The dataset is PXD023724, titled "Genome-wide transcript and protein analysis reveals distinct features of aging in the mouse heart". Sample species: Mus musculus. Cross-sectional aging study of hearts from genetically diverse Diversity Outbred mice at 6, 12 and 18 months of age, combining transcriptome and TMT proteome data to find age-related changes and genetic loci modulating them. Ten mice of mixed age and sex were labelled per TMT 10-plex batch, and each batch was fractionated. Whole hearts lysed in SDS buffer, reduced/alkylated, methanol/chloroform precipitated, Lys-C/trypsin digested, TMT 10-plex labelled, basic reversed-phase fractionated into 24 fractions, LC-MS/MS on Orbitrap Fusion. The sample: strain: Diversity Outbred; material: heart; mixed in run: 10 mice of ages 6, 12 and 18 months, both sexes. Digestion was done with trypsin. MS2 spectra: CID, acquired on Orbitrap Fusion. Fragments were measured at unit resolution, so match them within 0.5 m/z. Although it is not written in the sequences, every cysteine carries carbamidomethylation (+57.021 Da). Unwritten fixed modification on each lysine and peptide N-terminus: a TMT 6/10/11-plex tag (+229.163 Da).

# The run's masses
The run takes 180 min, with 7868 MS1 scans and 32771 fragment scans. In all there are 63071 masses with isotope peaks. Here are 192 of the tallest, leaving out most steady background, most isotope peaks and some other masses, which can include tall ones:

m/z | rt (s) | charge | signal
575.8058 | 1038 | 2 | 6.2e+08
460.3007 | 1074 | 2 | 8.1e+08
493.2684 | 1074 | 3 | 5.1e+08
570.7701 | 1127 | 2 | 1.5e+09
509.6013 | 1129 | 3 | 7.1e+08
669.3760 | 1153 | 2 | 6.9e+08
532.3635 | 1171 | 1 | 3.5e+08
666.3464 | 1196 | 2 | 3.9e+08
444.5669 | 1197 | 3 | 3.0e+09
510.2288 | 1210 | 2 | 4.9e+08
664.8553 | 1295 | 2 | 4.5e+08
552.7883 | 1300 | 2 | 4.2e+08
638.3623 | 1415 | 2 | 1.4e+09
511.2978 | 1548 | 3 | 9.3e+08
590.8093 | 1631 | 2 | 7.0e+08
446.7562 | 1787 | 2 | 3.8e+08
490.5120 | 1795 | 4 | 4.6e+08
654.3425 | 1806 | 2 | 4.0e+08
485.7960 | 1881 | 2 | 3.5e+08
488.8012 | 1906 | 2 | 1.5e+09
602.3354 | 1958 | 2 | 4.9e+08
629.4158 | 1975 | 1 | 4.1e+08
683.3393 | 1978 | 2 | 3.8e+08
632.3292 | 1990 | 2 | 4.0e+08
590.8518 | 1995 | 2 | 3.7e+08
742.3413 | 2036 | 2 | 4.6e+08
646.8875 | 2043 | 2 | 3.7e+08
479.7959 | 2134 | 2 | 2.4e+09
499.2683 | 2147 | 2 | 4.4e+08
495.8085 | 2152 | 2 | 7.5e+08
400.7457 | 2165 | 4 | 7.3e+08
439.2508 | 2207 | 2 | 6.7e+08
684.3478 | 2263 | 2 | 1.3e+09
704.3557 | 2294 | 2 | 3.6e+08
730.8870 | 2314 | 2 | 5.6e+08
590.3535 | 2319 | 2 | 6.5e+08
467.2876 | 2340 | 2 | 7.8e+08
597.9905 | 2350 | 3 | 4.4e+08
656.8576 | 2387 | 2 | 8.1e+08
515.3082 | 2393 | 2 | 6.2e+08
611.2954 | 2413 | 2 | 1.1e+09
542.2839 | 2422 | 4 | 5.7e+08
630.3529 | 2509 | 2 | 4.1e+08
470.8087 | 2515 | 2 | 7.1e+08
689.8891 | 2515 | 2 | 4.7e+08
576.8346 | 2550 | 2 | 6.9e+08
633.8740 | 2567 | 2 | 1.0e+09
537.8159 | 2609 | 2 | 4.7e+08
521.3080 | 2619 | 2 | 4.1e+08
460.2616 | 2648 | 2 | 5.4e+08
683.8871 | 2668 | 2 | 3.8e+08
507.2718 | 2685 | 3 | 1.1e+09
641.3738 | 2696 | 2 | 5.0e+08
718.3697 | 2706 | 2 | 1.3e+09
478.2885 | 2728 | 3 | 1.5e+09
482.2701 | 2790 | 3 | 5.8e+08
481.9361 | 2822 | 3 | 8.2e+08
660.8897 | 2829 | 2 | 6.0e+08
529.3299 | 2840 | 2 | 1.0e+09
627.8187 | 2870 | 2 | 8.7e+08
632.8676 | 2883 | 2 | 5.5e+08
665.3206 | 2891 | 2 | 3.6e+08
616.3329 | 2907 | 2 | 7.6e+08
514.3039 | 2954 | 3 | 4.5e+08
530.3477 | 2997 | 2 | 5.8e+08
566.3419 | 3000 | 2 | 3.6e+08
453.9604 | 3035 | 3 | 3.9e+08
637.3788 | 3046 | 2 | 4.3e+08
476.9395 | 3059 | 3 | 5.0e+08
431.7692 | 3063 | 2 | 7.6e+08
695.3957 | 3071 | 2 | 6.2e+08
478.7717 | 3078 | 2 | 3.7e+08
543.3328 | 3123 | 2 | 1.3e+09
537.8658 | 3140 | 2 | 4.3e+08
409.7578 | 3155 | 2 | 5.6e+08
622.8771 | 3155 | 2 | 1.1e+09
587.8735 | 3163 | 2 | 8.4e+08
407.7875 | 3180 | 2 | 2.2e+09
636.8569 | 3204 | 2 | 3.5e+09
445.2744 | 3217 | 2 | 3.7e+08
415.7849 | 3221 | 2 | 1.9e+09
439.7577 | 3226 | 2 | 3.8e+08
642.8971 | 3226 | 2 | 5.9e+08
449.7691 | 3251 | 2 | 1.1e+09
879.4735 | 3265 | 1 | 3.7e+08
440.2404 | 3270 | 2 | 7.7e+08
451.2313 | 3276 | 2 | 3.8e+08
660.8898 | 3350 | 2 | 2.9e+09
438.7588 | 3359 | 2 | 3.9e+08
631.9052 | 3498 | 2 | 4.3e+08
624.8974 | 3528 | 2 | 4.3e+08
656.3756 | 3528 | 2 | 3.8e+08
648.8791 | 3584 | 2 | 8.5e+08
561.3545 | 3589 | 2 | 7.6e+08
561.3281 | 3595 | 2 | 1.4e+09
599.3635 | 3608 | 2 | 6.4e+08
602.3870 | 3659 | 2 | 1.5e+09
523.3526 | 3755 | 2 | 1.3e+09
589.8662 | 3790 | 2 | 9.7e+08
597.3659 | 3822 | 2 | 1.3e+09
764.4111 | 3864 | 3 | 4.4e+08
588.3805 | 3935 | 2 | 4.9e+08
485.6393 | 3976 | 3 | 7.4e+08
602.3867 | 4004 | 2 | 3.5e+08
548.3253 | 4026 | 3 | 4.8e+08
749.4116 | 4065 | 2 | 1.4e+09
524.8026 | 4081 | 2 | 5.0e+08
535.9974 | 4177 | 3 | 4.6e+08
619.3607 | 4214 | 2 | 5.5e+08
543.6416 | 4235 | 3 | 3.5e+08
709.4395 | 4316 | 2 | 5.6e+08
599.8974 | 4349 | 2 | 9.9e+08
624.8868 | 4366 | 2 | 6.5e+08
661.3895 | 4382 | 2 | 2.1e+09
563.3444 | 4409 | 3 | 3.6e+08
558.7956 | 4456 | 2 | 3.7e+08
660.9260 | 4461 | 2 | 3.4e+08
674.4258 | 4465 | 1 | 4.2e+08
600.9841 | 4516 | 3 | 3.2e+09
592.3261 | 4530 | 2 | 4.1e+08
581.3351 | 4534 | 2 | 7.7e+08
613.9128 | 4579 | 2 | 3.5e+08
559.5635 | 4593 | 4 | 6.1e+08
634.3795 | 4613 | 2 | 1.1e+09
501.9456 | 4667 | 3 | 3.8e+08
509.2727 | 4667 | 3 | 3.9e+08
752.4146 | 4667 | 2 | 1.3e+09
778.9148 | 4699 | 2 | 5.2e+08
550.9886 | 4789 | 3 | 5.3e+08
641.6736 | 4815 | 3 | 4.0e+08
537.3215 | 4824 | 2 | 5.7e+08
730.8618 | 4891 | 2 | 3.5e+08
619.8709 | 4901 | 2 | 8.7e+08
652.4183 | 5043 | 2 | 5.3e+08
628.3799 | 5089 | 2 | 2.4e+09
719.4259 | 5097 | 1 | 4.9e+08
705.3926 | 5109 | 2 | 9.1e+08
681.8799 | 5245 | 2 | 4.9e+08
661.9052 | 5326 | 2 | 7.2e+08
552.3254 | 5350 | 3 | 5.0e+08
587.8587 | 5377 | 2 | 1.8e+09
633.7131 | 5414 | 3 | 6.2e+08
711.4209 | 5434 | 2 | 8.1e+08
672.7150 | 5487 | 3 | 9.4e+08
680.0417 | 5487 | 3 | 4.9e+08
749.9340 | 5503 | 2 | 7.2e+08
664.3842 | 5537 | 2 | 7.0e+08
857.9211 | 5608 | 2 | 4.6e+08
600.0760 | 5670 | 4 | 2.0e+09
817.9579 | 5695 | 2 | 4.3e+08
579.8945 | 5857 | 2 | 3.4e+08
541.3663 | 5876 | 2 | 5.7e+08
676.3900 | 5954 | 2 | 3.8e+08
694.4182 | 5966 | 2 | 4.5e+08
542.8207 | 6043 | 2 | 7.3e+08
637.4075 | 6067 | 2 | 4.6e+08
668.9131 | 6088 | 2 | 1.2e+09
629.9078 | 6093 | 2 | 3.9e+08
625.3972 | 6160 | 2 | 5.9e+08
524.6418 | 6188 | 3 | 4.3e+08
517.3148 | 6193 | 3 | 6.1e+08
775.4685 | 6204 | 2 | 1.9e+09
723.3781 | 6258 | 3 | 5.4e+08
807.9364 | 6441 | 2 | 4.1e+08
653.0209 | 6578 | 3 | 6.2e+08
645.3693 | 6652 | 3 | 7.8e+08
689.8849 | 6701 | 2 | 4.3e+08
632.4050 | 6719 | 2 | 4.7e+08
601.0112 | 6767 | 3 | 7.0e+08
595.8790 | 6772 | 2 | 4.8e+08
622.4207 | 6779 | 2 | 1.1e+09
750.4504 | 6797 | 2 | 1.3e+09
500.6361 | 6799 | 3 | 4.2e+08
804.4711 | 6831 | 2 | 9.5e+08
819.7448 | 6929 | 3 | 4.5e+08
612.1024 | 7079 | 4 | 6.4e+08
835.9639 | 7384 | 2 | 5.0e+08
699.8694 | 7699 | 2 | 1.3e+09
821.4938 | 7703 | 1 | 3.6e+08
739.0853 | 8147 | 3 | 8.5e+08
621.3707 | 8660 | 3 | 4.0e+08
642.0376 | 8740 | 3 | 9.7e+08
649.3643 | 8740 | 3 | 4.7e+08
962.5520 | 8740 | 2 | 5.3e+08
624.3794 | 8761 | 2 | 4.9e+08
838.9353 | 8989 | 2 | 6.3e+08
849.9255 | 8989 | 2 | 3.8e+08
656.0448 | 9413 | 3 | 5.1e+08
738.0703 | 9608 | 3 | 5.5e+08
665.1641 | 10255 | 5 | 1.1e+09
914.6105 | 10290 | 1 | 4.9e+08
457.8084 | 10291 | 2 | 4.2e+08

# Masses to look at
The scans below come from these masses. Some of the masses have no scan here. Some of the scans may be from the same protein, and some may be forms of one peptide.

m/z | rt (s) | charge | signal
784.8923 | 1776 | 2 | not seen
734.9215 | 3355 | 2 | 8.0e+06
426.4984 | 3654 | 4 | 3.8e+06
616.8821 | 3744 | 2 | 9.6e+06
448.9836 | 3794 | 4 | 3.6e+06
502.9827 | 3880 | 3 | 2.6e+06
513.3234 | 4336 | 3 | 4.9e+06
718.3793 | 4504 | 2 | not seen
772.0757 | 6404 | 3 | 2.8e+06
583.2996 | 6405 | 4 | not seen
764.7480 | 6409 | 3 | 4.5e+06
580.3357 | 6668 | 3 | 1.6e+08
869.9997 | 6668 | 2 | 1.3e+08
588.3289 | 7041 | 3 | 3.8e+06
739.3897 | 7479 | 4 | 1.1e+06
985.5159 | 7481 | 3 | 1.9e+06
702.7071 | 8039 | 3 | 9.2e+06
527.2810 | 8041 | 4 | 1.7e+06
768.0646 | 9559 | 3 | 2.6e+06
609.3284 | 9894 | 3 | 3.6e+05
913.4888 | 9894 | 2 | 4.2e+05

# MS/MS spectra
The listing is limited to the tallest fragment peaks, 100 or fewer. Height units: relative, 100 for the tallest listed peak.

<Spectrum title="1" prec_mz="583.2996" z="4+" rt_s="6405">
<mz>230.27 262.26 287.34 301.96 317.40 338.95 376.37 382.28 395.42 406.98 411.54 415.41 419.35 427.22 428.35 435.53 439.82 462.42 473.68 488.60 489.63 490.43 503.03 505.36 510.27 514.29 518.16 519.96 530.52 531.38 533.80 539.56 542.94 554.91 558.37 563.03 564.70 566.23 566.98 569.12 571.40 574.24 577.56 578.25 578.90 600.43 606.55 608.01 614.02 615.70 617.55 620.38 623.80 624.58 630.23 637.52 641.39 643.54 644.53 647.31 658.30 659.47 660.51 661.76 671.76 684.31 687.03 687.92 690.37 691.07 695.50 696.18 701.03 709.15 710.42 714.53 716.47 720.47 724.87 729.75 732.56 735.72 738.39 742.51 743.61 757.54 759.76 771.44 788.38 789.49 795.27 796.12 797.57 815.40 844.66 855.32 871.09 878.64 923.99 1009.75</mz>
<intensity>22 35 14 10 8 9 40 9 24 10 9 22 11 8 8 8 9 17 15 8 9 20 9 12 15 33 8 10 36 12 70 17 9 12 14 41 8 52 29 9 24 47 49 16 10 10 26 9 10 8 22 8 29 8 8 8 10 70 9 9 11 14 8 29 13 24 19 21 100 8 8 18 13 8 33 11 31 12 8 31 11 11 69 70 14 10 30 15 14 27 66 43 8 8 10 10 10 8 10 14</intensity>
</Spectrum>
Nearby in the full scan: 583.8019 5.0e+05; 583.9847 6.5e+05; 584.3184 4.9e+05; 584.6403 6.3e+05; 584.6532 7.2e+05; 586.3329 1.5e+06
Peak labels: no assignments
Proposed peptide: no peptide assigned

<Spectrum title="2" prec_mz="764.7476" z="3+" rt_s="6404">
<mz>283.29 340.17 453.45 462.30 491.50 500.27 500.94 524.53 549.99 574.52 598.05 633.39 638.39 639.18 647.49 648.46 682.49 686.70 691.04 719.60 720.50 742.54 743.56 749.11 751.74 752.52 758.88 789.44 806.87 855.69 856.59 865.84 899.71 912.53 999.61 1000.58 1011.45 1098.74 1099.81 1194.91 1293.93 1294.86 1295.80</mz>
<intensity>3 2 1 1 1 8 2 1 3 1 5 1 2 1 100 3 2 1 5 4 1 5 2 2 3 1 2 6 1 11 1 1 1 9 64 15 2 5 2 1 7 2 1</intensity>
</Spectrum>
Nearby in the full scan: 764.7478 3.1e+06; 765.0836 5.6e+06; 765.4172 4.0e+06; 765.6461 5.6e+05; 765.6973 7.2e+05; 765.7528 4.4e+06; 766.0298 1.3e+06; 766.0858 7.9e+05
Peak labels:
y9++	500.27
y10++	549.99
b10++	598.05
b11-H2O++	638.39
b11++	647.49
y13++	691.04
y14++	719.60
b5+	742.54
b5+ M+1	743.56
parent-H2O+++	758.88
y7+	789.44
b6+	855.69
b6+ M+1	856.59
b7+	912.53
y9+	999.61
y9+ M+1	1000.58
y10+	1098.74
y10+ M+1	1099.81
b11+	1293.93
b11+ M+1	1294.86
Proposed peptide: QGVEVLGPGQVPLPTEAESR
Estimated probability: 90%
From: Myosin light chain kinase 3 (Mylk3, Q3UIZ8)

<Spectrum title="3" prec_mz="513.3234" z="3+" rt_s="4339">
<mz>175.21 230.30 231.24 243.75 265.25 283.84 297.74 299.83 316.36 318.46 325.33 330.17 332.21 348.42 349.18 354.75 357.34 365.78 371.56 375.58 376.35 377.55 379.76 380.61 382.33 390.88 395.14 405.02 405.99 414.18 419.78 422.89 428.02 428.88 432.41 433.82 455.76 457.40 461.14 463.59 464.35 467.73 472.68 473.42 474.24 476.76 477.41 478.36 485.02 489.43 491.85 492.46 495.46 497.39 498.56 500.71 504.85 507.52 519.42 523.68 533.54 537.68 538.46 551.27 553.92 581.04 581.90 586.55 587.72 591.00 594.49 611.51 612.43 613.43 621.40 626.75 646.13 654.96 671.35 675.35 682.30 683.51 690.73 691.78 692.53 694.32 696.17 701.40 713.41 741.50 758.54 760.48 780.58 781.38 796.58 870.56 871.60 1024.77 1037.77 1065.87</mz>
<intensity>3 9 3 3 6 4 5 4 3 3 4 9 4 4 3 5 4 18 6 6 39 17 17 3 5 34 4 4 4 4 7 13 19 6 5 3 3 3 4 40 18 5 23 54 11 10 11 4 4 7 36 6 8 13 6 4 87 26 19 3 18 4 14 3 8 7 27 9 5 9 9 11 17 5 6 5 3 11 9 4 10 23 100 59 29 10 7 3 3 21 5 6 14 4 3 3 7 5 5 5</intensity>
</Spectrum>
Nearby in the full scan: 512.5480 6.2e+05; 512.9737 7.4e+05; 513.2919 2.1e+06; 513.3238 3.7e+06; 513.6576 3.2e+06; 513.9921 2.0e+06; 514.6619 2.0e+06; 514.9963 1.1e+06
Peak labels:
a2+	330.17
y1+	376.35
b5++	379.76
y5++	390.88
y2+	473.42
y2+ M+1	474.24
b7++	476.76
b3-NH3+	497.39
parent-H2O+++	507.52
b8++	533.54
b9++	581.90
y3+	586.55
y8++	591.00
b4-NH3+	594.49
b4+	611.51
y4+	683.51
b5+	758.54
y5+	780.58
y7+	1024.77
Proposed peptide: GARPFPPLPK
Estimated probability: 99%
From: Myosin light chain kinase 3 (Mylk3, Q3UIZ8)

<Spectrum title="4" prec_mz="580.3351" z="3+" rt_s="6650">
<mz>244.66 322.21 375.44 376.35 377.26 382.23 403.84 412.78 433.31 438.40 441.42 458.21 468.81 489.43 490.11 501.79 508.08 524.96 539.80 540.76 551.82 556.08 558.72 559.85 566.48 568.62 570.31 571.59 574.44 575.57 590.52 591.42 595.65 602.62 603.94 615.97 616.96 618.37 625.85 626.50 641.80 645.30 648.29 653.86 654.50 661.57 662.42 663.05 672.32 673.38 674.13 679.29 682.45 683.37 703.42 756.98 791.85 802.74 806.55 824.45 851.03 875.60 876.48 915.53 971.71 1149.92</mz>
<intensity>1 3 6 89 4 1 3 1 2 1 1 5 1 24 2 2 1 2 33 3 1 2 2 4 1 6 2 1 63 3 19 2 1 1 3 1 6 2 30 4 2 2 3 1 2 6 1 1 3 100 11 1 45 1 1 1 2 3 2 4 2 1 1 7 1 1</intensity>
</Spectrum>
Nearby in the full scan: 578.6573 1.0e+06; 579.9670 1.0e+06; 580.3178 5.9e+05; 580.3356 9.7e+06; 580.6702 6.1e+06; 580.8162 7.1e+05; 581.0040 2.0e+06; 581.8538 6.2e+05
Peak labels:
y1+	376.35
y1+ M+1	377.26
y5-H2O++	403.84
y2+	489.43
b7++	539.80
parent-H2O+++	574.44
y3+	590.52
y3+ M+1	591.42
b9-H2O++	616.96
b9++	625.85
y4+	661.57
y4+ M+1	662.42
b4+ or b10-H2O++	673.38
b10++	682.45
y5-H2O+	806.55
y5+	824.45
b6+	915.53
Proposed peptide: SQIDELYATIK
Estimated probability: 99%
From: Long-chain-fatty-acid--CoA ligase 1 (Acsl1, P41216)

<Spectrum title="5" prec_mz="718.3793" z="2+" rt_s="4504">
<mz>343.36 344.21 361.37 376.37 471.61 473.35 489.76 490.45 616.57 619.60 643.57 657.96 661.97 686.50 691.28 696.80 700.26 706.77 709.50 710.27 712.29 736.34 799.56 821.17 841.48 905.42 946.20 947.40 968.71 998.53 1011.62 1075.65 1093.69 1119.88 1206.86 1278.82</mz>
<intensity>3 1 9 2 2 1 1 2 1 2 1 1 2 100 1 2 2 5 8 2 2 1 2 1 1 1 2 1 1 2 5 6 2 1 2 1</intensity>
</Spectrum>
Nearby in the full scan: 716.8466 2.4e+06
Peak labels:
y2+	361.37
b4+	686.50
parent-H2O++	709.50
y8+	1093.69
Proposed peptide: LQQSLM(ox)EWR
Estimated probability: 98%
From: von Willebrand factor A domain-containing protein 8 (Vwa8, Q8CC88)

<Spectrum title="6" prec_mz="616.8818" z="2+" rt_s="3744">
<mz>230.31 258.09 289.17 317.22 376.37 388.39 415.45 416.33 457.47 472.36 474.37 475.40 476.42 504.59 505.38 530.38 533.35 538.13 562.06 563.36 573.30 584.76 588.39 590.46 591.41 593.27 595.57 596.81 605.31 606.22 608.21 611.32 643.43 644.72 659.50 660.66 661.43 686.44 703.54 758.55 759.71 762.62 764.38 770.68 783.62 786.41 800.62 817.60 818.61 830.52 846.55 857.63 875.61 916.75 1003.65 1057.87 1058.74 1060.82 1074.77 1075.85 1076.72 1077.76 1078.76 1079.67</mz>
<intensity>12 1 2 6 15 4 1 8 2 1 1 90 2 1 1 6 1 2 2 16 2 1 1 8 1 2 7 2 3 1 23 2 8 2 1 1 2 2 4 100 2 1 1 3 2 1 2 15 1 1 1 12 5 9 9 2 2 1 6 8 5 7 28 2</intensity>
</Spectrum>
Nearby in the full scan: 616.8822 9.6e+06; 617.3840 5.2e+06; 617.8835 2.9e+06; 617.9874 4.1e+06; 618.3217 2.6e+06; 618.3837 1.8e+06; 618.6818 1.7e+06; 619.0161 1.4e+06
Peak labels:
a1+	289.17
b1+	317.22
y1+	376.37
a2+	388.39
b2+	416.33
y2+	475.40
y2+ M+1	476.42
b3+	530.38
y3+	590.46
y3+ M+1	591.41
parent-H2O++	608.21
b4+	643.43
y4+	703.54
b5+	758.55
b5+ M+1	759.71
y5+	817.60
y5+ M+1	818.61
b6+	857.63
y6+	916.75
Proposed peptide: SVNLDVK
Estimated probability: 99%
From: Alpha-crystallin B chain (Cryab, P23927)

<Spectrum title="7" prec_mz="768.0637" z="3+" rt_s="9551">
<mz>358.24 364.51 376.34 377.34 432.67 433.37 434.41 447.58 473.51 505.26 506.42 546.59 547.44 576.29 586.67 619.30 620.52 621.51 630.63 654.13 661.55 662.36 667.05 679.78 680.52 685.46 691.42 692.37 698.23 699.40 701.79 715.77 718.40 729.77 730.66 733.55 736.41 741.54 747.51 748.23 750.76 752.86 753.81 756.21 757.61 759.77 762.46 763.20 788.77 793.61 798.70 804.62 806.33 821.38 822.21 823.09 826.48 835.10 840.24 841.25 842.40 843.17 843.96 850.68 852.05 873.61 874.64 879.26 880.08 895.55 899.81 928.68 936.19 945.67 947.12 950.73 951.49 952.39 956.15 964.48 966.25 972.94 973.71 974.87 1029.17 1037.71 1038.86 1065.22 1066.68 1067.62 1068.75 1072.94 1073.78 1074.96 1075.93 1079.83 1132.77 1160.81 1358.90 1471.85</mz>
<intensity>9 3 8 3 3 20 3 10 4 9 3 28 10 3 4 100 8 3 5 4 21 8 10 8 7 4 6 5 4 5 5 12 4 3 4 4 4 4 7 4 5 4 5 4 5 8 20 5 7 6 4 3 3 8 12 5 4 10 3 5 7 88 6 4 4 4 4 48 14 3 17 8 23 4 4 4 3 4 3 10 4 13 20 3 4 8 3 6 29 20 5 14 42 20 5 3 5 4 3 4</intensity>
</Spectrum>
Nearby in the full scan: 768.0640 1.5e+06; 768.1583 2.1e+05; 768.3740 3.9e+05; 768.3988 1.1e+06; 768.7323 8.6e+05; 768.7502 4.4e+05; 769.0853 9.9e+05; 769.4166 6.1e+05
Peak labels:
b1+	358.24
y1+	376.34
y2+	447.58
b2+ or y7++	505.26
y3+	546.59
y3+ M+1	547.44
y9++	619.30
y4+	661.55
y4+ M+1	662.36
b3+	691.42
parent-H2O+++	762.46
b4+	804.62
b11++	821.38
b12++	879.26
y6+	895.55
y13++	899.81
b13++	928.68
y14++	972.94
b6+	1066.68
b6+ M+1	1067.62
Proposed peptide: QFWIFDVQNPDDVAK plus a sodium ion in place of a proton (+21.982 Da), site not determined
Estimated probability: 90%
From: Platelet glycoprotein 4 (Cd36, Q08857)

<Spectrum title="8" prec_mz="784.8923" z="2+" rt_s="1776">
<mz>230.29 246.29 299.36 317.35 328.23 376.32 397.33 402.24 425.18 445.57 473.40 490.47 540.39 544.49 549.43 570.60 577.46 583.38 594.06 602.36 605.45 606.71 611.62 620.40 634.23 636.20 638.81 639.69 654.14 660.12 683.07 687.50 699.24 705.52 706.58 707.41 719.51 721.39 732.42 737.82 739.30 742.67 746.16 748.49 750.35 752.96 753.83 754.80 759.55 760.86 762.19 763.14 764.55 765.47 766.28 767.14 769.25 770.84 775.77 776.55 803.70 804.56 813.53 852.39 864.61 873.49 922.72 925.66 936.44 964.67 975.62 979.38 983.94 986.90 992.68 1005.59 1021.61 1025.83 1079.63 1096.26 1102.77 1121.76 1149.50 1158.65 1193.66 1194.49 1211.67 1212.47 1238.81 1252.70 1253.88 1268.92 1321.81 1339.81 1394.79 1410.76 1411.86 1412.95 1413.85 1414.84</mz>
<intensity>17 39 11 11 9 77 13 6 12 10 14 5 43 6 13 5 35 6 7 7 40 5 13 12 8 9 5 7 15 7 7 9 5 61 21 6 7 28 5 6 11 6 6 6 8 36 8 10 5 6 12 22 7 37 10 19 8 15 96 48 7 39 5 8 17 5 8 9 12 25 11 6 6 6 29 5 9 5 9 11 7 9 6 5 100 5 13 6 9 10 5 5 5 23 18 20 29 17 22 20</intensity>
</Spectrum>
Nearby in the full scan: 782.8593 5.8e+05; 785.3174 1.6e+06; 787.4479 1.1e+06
Peak labels:
b1+	317.35
y1+	376.32
y2-H2O+	473.40
a3+	549.43
b3+	577.46
y4+	605.45
b4-H2O+	687.50
b4+	705.52
b4+ M+1	706.58
y5-NH3+	748.49
y5+	765.47
y5+ M+1	766.28
parent-H2O++	775.77
b5+	804.56
y6+	864.61
b6+	964.67
y7-NH3+	975.62
y7+	992.68
b7+	1021.61
y8+	1121.76
b9+	1193.66
b9+ M+1	1194.49
y9+	1252.70
y9+ M+1	1253.88
Proposed peptide: SMEQVCGGDK
Estimated probability: 99%
From: Atlastin-2 (Atl2, Q6PA06)

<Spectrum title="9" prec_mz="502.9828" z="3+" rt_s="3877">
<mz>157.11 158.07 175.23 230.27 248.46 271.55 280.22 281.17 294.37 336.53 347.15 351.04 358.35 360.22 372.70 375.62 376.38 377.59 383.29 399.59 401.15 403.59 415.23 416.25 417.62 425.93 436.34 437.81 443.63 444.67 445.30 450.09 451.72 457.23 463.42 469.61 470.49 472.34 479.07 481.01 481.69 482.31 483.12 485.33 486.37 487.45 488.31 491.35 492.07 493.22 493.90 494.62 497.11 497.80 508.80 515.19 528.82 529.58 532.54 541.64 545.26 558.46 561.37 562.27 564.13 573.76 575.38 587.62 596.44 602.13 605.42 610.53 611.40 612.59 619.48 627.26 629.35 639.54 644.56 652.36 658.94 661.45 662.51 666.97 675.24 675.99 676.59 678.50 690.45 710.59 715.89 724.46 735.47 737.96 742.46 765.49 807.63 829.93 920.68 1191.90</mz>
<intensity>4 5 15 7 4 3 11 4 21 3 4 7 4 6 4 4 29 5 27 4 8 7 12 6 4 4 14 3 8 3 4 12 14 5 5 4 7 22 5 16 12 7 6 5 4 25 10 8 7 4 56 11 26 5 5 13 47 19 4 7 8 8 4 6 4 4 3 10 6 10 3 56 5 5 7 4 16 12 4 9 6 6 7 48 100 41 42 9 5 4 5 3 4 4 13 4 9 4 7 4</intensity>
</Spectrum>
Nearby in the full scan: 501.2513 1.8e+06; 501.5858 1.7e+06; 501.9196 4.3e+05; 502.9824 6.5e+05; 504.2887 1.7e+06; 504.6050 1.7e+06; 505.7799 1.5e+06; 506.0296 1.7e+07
Peak labels:
y1+	175.23
b1++	294.37
b3++	415.23
y7-H2O++	451.72
b4++	472.34
parent-H2O+++	497.11
b5++	528.82
b1+	587.62
b6++	610.53
b7++	666.97
y5+	678.50
y6+	807.63
Proposed peptide: KIENIYLR
Estimated probability: 98%
From: Long-chain-fatty-acid--CoA ligase 1 (Acsl1, P41216) (or a close relative)

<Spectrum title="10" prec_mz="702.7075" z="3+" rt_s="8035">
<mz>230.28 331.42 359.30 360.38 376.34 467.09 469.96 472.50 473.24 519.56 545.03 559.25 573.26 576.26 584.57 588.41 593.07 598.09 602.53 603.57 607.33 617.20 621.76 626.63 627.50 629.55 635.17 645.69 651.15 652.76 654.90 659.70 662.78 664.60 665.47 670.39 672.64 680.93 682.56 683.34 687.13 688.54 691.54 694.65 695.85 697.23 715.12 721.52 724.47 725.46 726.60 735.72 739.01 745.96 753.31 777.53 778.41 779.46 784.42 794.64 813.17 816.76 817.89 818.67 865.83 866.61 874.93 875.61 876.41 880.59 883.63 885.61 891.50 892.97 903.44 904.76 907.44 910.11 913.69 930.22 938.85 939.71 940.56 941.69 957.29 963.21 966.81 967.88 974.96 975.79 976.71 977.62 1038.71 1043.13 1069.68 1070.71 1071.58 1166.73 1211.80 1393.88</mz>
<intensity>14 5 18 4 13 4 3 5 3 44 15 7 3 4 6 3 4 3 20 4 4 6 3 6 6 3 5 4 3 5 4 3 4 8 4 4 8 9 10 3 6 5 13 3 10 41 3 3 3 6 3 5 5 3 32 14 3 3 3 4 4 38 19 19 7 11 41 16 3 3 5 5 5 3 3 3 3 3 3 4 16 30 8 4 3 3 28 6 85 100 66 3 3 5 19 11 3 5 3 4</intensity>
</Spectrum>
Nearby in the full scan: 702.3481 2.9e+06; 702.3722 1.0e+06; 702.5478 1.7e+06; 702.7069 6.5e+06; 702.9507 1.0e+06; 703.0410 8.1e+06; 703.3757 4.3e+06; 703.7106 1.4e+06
Peak labels:
b1+	359.30
b1+ M+1	360.38
y1+	376.34
b2+	472.50
y7++	519.56
b5+	777.53
b5+ M+1	778.41
y13++	874.93
b7+	1069.68
b7+ M+1	1070.71
y8+	1166.73
Proposed peptide: EISFAYEVLSNPEK and a sodium ion in place of a proton (+21.982 Da), position not fixed by the fragments
Estimated probability: 90%
From: DnaJ homolog subfamily A member 2 (Dnaja2, Q9QYJ0)

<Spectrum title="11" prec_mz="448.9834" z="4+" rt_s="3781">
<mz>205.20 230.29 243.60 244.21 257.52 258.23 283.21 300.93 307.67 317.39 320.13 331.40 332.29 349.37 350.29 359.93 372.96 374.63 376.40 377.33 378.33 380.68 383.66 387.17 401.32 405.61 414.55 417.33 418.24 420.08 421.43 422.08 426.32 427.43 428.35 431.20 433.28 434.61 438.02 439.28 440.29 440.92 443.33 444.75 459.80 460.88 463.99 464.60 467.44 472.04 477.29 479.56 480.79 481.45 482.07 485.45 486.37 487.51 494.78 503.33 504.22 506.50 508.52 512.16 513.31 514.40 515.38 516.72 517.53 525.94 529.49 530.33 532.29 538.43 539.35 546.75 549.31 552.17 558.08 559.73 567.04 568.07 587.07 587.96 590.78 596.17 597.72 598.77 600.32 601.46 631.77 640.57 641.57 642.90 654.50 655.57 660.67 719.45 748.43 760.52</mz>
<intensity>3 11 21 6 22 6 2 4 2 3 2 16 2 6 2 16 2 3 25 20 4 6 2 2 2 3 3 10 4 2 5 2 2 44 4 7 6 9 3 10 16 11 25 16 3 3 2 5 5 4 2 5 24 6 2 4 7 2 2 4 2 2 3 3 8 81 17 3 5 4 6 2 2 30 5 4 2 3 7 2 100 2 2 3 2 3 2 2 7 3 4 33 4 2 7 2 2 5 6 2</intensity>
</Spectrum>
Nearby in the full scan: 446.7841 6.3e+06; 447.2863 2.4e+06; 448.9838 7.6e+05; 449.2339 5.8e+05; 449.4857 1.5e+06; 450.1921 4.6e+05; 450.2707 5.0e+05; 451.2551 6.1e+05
Peak labels:
y2++ or b2++	257.52
b3++	331.40
b4++	359.93
y1+	376.40
b5++	417.33
y9+++	427.43
parent-H2O++++	444.75
y6++	480.79
b2+	514.40
b2+ M+1	515.38
y7++	538.43
y8++	567.04
y9++	640.57
y4+	760.52
Proposed peptide: FHFGDSLCSHK
Estimated probability: 99%
From: Mitochondrial-processing peptidase subunit beta (Pmpcb, Q9CXT8)

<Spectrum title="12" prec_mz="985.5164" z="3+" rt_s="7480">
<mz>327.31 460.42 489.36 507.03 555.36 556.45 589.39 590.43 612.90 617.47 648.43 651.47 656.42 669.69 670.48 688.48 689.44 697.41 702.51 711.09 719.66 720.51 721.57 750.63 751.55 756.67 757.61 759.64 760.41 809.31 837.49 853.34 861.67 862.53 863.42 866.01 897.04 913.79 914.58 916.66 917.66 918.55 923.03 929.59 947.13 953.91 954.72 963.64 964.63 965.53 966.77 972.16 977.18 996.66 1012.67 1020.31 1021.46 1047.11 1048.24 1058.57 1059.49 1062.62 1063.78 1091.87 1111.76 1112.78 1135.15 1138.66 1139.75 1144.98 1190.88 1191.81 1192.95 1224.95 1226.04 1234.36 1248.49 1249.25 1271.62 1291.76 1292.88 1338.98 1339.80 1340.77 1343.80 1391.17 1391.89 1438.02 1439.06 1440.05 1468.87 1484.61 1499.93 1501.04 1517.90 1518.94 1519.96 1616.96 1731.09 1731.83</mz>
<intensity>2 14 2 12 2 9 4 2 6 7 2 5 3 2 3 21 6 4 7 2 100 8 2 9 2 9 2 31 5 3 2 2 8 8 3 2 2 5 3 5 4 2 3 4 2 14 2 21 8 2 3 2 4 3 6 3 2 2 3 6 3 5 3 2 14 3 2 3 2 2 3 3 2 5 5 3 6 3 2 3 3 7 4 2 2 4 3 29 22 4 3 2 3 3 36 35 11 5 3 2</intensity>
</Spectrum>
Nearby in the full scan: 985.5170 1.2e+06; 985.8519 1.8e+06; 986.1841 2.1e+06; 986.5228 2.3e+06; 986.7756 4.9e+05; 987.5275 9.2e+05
Peak labels:
y4+	460.42
b8++	507.03
b9++	556.45
y5+	589.39
y5+ M+1	590.43
b4+	617.47
b5-H2O+	670.48
b5+	688.48
b5+ M+1	689.44
y6+	702.51
b12++	719.66
y13-H2O++	750.63
y13++	759.64
y7+	862.53
y7+ M+1	863.42
y15++	866.01
b16++	947.13
y8+	963.64
y8+ M+1	964.63
y17++	972.16
b17++	996.66
b8+	1012.67
y9+	1062.62
y9+ M+1	1063.78
b9+	1111.76
b9+ M+1	1112.78
b10+	1224.95
b10+ M+1	1226.04
b21++	1248.49
y11+	1291.76
b11+	1338.98
b11+ M+1	1339.80
b12+	1438.02
b12+ M+1	1439.06
y13+	1517.90
y13+ M+1	1518.94
y14+	1616.96
y15+	1731.09
Proposed peptide: STQAAPQVVLNVPETQVTCLEN(deam)GLR
Estimated probability: 95%
From: Mitochondrial-processing peptidase subunit beta (Pmpcb, Q9CXT8)

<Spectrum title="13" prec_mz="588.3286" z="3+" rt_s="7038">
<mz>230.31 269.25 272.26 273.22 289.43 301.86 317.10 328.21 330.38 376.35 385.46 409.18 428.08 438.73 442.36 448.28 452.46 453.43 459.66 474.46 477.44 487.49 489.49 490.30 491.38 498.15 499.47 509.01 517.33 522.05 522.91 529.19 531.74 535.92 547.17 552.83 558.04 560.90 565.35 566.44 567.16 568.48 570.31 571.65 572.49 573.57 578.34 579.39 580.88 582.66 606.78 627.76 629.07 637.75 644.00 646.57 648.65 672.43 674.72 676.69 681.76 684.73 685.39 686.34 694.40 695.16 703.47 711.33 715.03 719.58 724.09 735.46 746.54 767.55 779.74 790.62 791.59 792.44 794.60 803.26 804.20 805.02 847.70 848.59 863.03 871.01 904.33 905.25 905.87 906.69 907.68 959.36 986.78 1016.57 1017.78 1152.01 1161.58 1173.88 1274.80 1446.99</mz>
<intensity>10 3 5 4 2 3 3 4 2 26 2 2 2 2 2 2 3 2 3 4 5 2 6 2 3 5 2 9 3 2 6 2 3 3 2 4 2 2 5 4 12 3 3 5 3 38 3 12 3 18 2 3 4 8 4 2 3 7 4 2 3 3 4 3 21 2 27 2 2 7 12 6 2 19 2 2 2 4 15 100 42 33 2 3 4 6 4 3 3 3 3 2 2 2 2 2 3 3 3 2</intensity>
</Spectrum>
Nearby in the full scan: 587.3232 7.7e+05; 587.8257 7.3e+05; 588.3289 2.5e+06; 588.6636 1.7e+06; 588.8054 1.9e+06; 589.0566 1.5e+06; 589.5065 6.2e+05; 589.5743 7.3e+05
Peak labels:
y2-H2O++	230.31
b1+	317.10
y1+	376.35
y2+	477.44
y6++	509.01
y7++	573.57
parent-H2O+++	582.66
b10++	694.40
y10++	724.09
b5+	746.54
Proposed peptide: SVAMQYLELTK, carrying a sodium ion in place of a proton (+21.982 Da) at an undetermined site
Estimated probability: 85%
From: von Willebrand factor A domain-containing protein 8 (Vwa8, Q8CC88)

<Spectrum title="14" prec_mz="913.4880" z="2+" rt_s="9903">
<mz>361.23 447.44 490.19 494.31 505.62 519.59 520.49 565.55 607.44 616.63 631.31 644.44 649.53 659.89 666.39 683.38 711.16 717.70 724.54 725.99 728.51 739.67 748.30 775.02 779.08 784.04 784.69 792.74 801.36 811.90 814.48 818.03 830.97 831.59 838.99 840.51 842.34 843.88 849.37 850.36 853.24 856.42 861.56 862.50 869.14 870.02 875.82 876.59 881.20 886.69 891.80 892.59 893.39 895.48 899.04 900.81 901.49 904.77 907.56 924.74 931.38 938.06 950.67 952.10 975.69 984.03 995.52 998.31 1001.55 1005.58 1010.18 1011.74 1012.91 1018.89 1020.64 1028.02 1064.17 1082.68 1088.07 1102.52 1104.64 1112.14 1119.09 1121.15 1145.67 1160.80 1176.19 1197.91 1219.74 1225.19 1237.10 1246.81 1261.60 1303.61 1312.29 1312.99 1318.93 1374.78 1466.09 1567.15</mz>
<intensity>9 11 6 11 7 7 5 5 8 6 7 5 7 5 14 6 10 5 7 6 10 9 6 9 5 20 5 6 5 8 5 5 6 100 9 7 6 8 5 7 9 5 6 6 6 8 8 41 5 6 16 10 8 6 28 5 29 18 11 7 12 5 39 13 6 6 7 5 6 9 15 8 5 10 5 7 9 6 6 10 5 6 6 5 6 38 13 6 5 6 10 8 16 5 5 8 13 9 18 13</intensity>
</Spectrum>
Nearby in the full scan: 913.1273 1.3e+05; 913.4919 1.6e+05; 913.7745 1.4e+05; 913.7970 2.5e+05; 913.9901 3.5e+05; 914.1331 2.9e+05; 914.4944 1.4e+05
Peak labels:
y3+	361.23
b2+	494.31
y5+	565.55
b3+	607.44
y6-NH3+	649.53
y6+	666.39
y8+	876.59
parent-H2O++	904.77
b6+	950.67
y9+	1005.58
y10+	1104.64
b8+	1160.80
y11+	1219.74
b9+	1261.60
b10+	1318.93
b11+	1466.09
b12+	1567.15
Proposed peptide: TYLDVEPITGFTLQ
Estimated probability: 99%
From: Platelet glycoprotein 4 (Cd36, Q08857)

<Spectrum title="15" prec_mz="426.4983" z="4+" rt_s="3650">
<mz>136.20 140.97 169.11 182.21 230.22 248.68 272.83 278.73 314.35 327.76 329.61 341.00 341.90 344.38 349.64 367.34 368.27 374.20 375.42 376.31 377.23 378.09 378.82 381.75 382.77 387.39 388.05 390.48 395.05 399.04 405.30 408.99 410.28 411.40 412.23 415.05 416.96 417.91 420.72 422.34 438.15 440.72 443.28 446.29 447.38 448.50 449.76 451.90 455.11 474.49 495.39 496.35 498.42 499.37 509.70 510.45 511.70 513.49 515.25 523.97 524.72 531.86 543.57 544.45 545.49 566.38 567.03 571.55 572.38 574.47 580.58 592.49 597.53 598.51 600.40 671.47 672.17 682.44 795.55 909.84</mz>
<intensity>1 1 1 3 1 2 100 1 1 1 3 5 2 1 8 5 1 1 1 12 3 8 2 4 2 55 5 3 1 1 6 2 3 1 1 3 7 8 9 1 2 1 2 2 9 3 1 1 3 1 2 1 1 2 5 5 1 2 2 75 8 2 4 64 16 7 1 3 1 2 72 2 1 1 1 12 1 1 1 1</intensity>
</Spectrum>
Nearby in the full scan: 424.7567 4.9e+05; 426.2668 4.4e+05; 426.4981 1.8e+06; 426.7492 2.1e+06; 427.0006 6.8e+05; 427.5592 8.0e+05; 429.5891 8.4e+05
Peak labels:
y3++	272.83
b6+++	349.64
b1+	367.34
b1+ M+1	368.27
y1+	376.31
y1+ M+1	377.23
b7+++	387.39
y2+	447.38
y2+ M+1	448.50
b6++	523.97
y3+	544.45
y3+ M+1	545.49
b7++	580.58
Proposed peptide: HEWLNHLPAK
Estimated probability: 99%
From: a variant or close relative of Myosin light chain kinase 3 (Mylk3, Q3UIZ8)

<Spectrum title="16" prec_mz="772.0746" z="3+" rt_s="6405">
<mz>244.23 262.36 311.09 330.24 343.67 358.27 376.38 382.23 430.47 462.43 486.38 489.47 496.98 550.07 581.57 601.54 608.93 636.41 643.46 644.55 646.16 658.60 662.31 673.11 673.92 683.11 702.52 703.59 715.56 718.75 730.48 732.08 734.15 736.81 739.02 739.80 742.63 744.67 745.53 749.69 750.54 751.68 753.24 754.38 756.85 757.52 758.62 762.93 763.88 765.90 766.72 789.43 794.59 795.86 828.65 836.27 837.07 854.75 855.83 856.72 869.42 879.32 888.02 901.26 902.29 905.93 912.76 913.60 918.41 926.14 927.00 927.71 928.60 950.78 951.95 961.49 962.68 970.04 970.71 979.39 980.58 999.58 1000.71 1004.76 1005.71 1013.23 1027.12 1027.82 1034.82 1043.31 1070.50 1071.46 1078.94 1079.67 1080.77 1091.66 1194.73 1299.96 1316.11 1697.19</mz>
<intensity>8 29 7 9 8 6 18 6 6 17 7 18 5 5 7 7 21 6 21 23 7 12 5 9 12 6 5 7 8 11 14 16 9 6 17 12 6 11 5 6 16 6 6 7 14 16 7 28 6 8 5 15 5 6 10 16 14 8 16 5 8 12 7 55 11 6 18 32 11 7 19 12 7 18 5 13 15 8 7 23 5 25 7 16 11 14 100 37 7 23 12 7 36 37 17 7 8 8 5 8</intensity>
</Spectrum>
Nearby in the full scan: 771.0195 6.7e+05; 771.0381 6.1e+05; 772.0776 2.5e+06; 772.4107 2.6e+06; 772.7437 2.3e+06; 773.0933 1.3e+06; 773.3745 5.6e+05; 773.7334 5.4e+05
Peak labels: no assignments
Proposed peptide: no peptide assigned

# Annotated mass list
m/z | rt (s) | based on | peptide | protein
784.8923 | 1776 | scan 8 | SMEQVCGGDK | Atl2
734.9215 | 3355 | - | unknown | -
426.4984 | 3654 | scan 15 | HEWLNHLPAK | a variant or close relative of Mylk3
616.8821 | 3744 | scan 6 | SVNLDVK | Cryab
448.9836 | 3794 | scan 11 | FHFGDSLCSHK | Pmpcb
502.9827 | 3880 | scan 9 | KIENIYLR | Acsl1 (or a close relative)
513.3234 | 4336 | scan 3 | GARPFPPLPK | Mylk3
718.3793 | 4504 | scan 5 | LQQSLM(ox)EWR | Vwa8
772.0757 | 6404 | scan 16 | unknown | -
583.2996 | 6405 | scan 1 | unknown | -
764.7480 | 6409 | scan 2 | QGVEVLGPGQVPLPTEAESR | Mylk3
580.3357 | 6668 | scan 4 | SQIDELYATIK | Acsl1
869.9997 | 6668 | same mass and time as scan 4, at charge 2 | SQIDELYATIK | Acsl1
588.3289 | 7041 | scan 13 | SVAMQYLELTK and a sodium ion in place of a proton (+21.982 Da), position not fixed by the fragments | Vwa8
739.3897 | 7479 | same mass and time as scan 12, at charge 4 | STQAAPQVVLNVPETQVTCLEN(deam)GLR | Pmpcb
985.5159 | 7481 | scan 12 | STQAAPQVVLNVPETQVTCLEN(deam)GLR | Pmpcb
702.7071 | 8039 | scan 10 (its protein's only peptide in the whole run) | EISFAYEVLSNPEK + a sodium ion in place of a proton (+21.982 Da) (site open) | Dnaja2 (rests on one peptide)
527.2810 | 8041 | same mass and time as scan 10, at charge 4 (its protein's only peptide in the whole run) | EISFAYEVLSNPEK with a sodium ion in place of a proton (+21.982 Da) (unlocalised) | Dnaja2 (rests on one peptide)
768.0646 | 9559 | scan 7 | QFWIFDVQNPDDVAK with a sodium ion in place of a proton (+21.982 Da) (unlocalised) | Cd36
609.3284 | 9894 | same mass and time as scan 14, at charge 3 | TYLDVEPITGFTLQ | Cd36
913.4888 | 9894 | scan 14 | TYLDVEPITGFTLQ | Cd36

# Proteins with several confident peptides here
- Scans 2, 3 and 15: 3 peptides of Myosin light chain kinase 3 (Mylk3, Q3UIZ8) or of its close relatives.
- Scans 4 and 9: 2 peptides of Long-chain-fatty-acid--CoA ligase 1 (Acsl1, P41216). These scans cover residues 573-580 and 688-698 of its 699 residues. 1 of the peptides could also come from a close relative.
- Scans 5 and 13: 2 peptides of von Willebrand factor A domain-containing protein 8 (Vwa8, Q8CC88). These scans cover residues 117-127 and 1517-1525 of its 1905 residues.
- Scans 7 and 14: 2 peptides of Platelet glycoprotein 4 (Cd36, Q08857). These scans cover residues 64-78 and 369-382 of its 472 residues.
- Scans 11 and 12: 2 peptides of Mitochondrial-processing peptidase subunit beta (Pmpcb, Q9CXT8). These scans cover residues 44-68 and 258-268 of its 489 residues.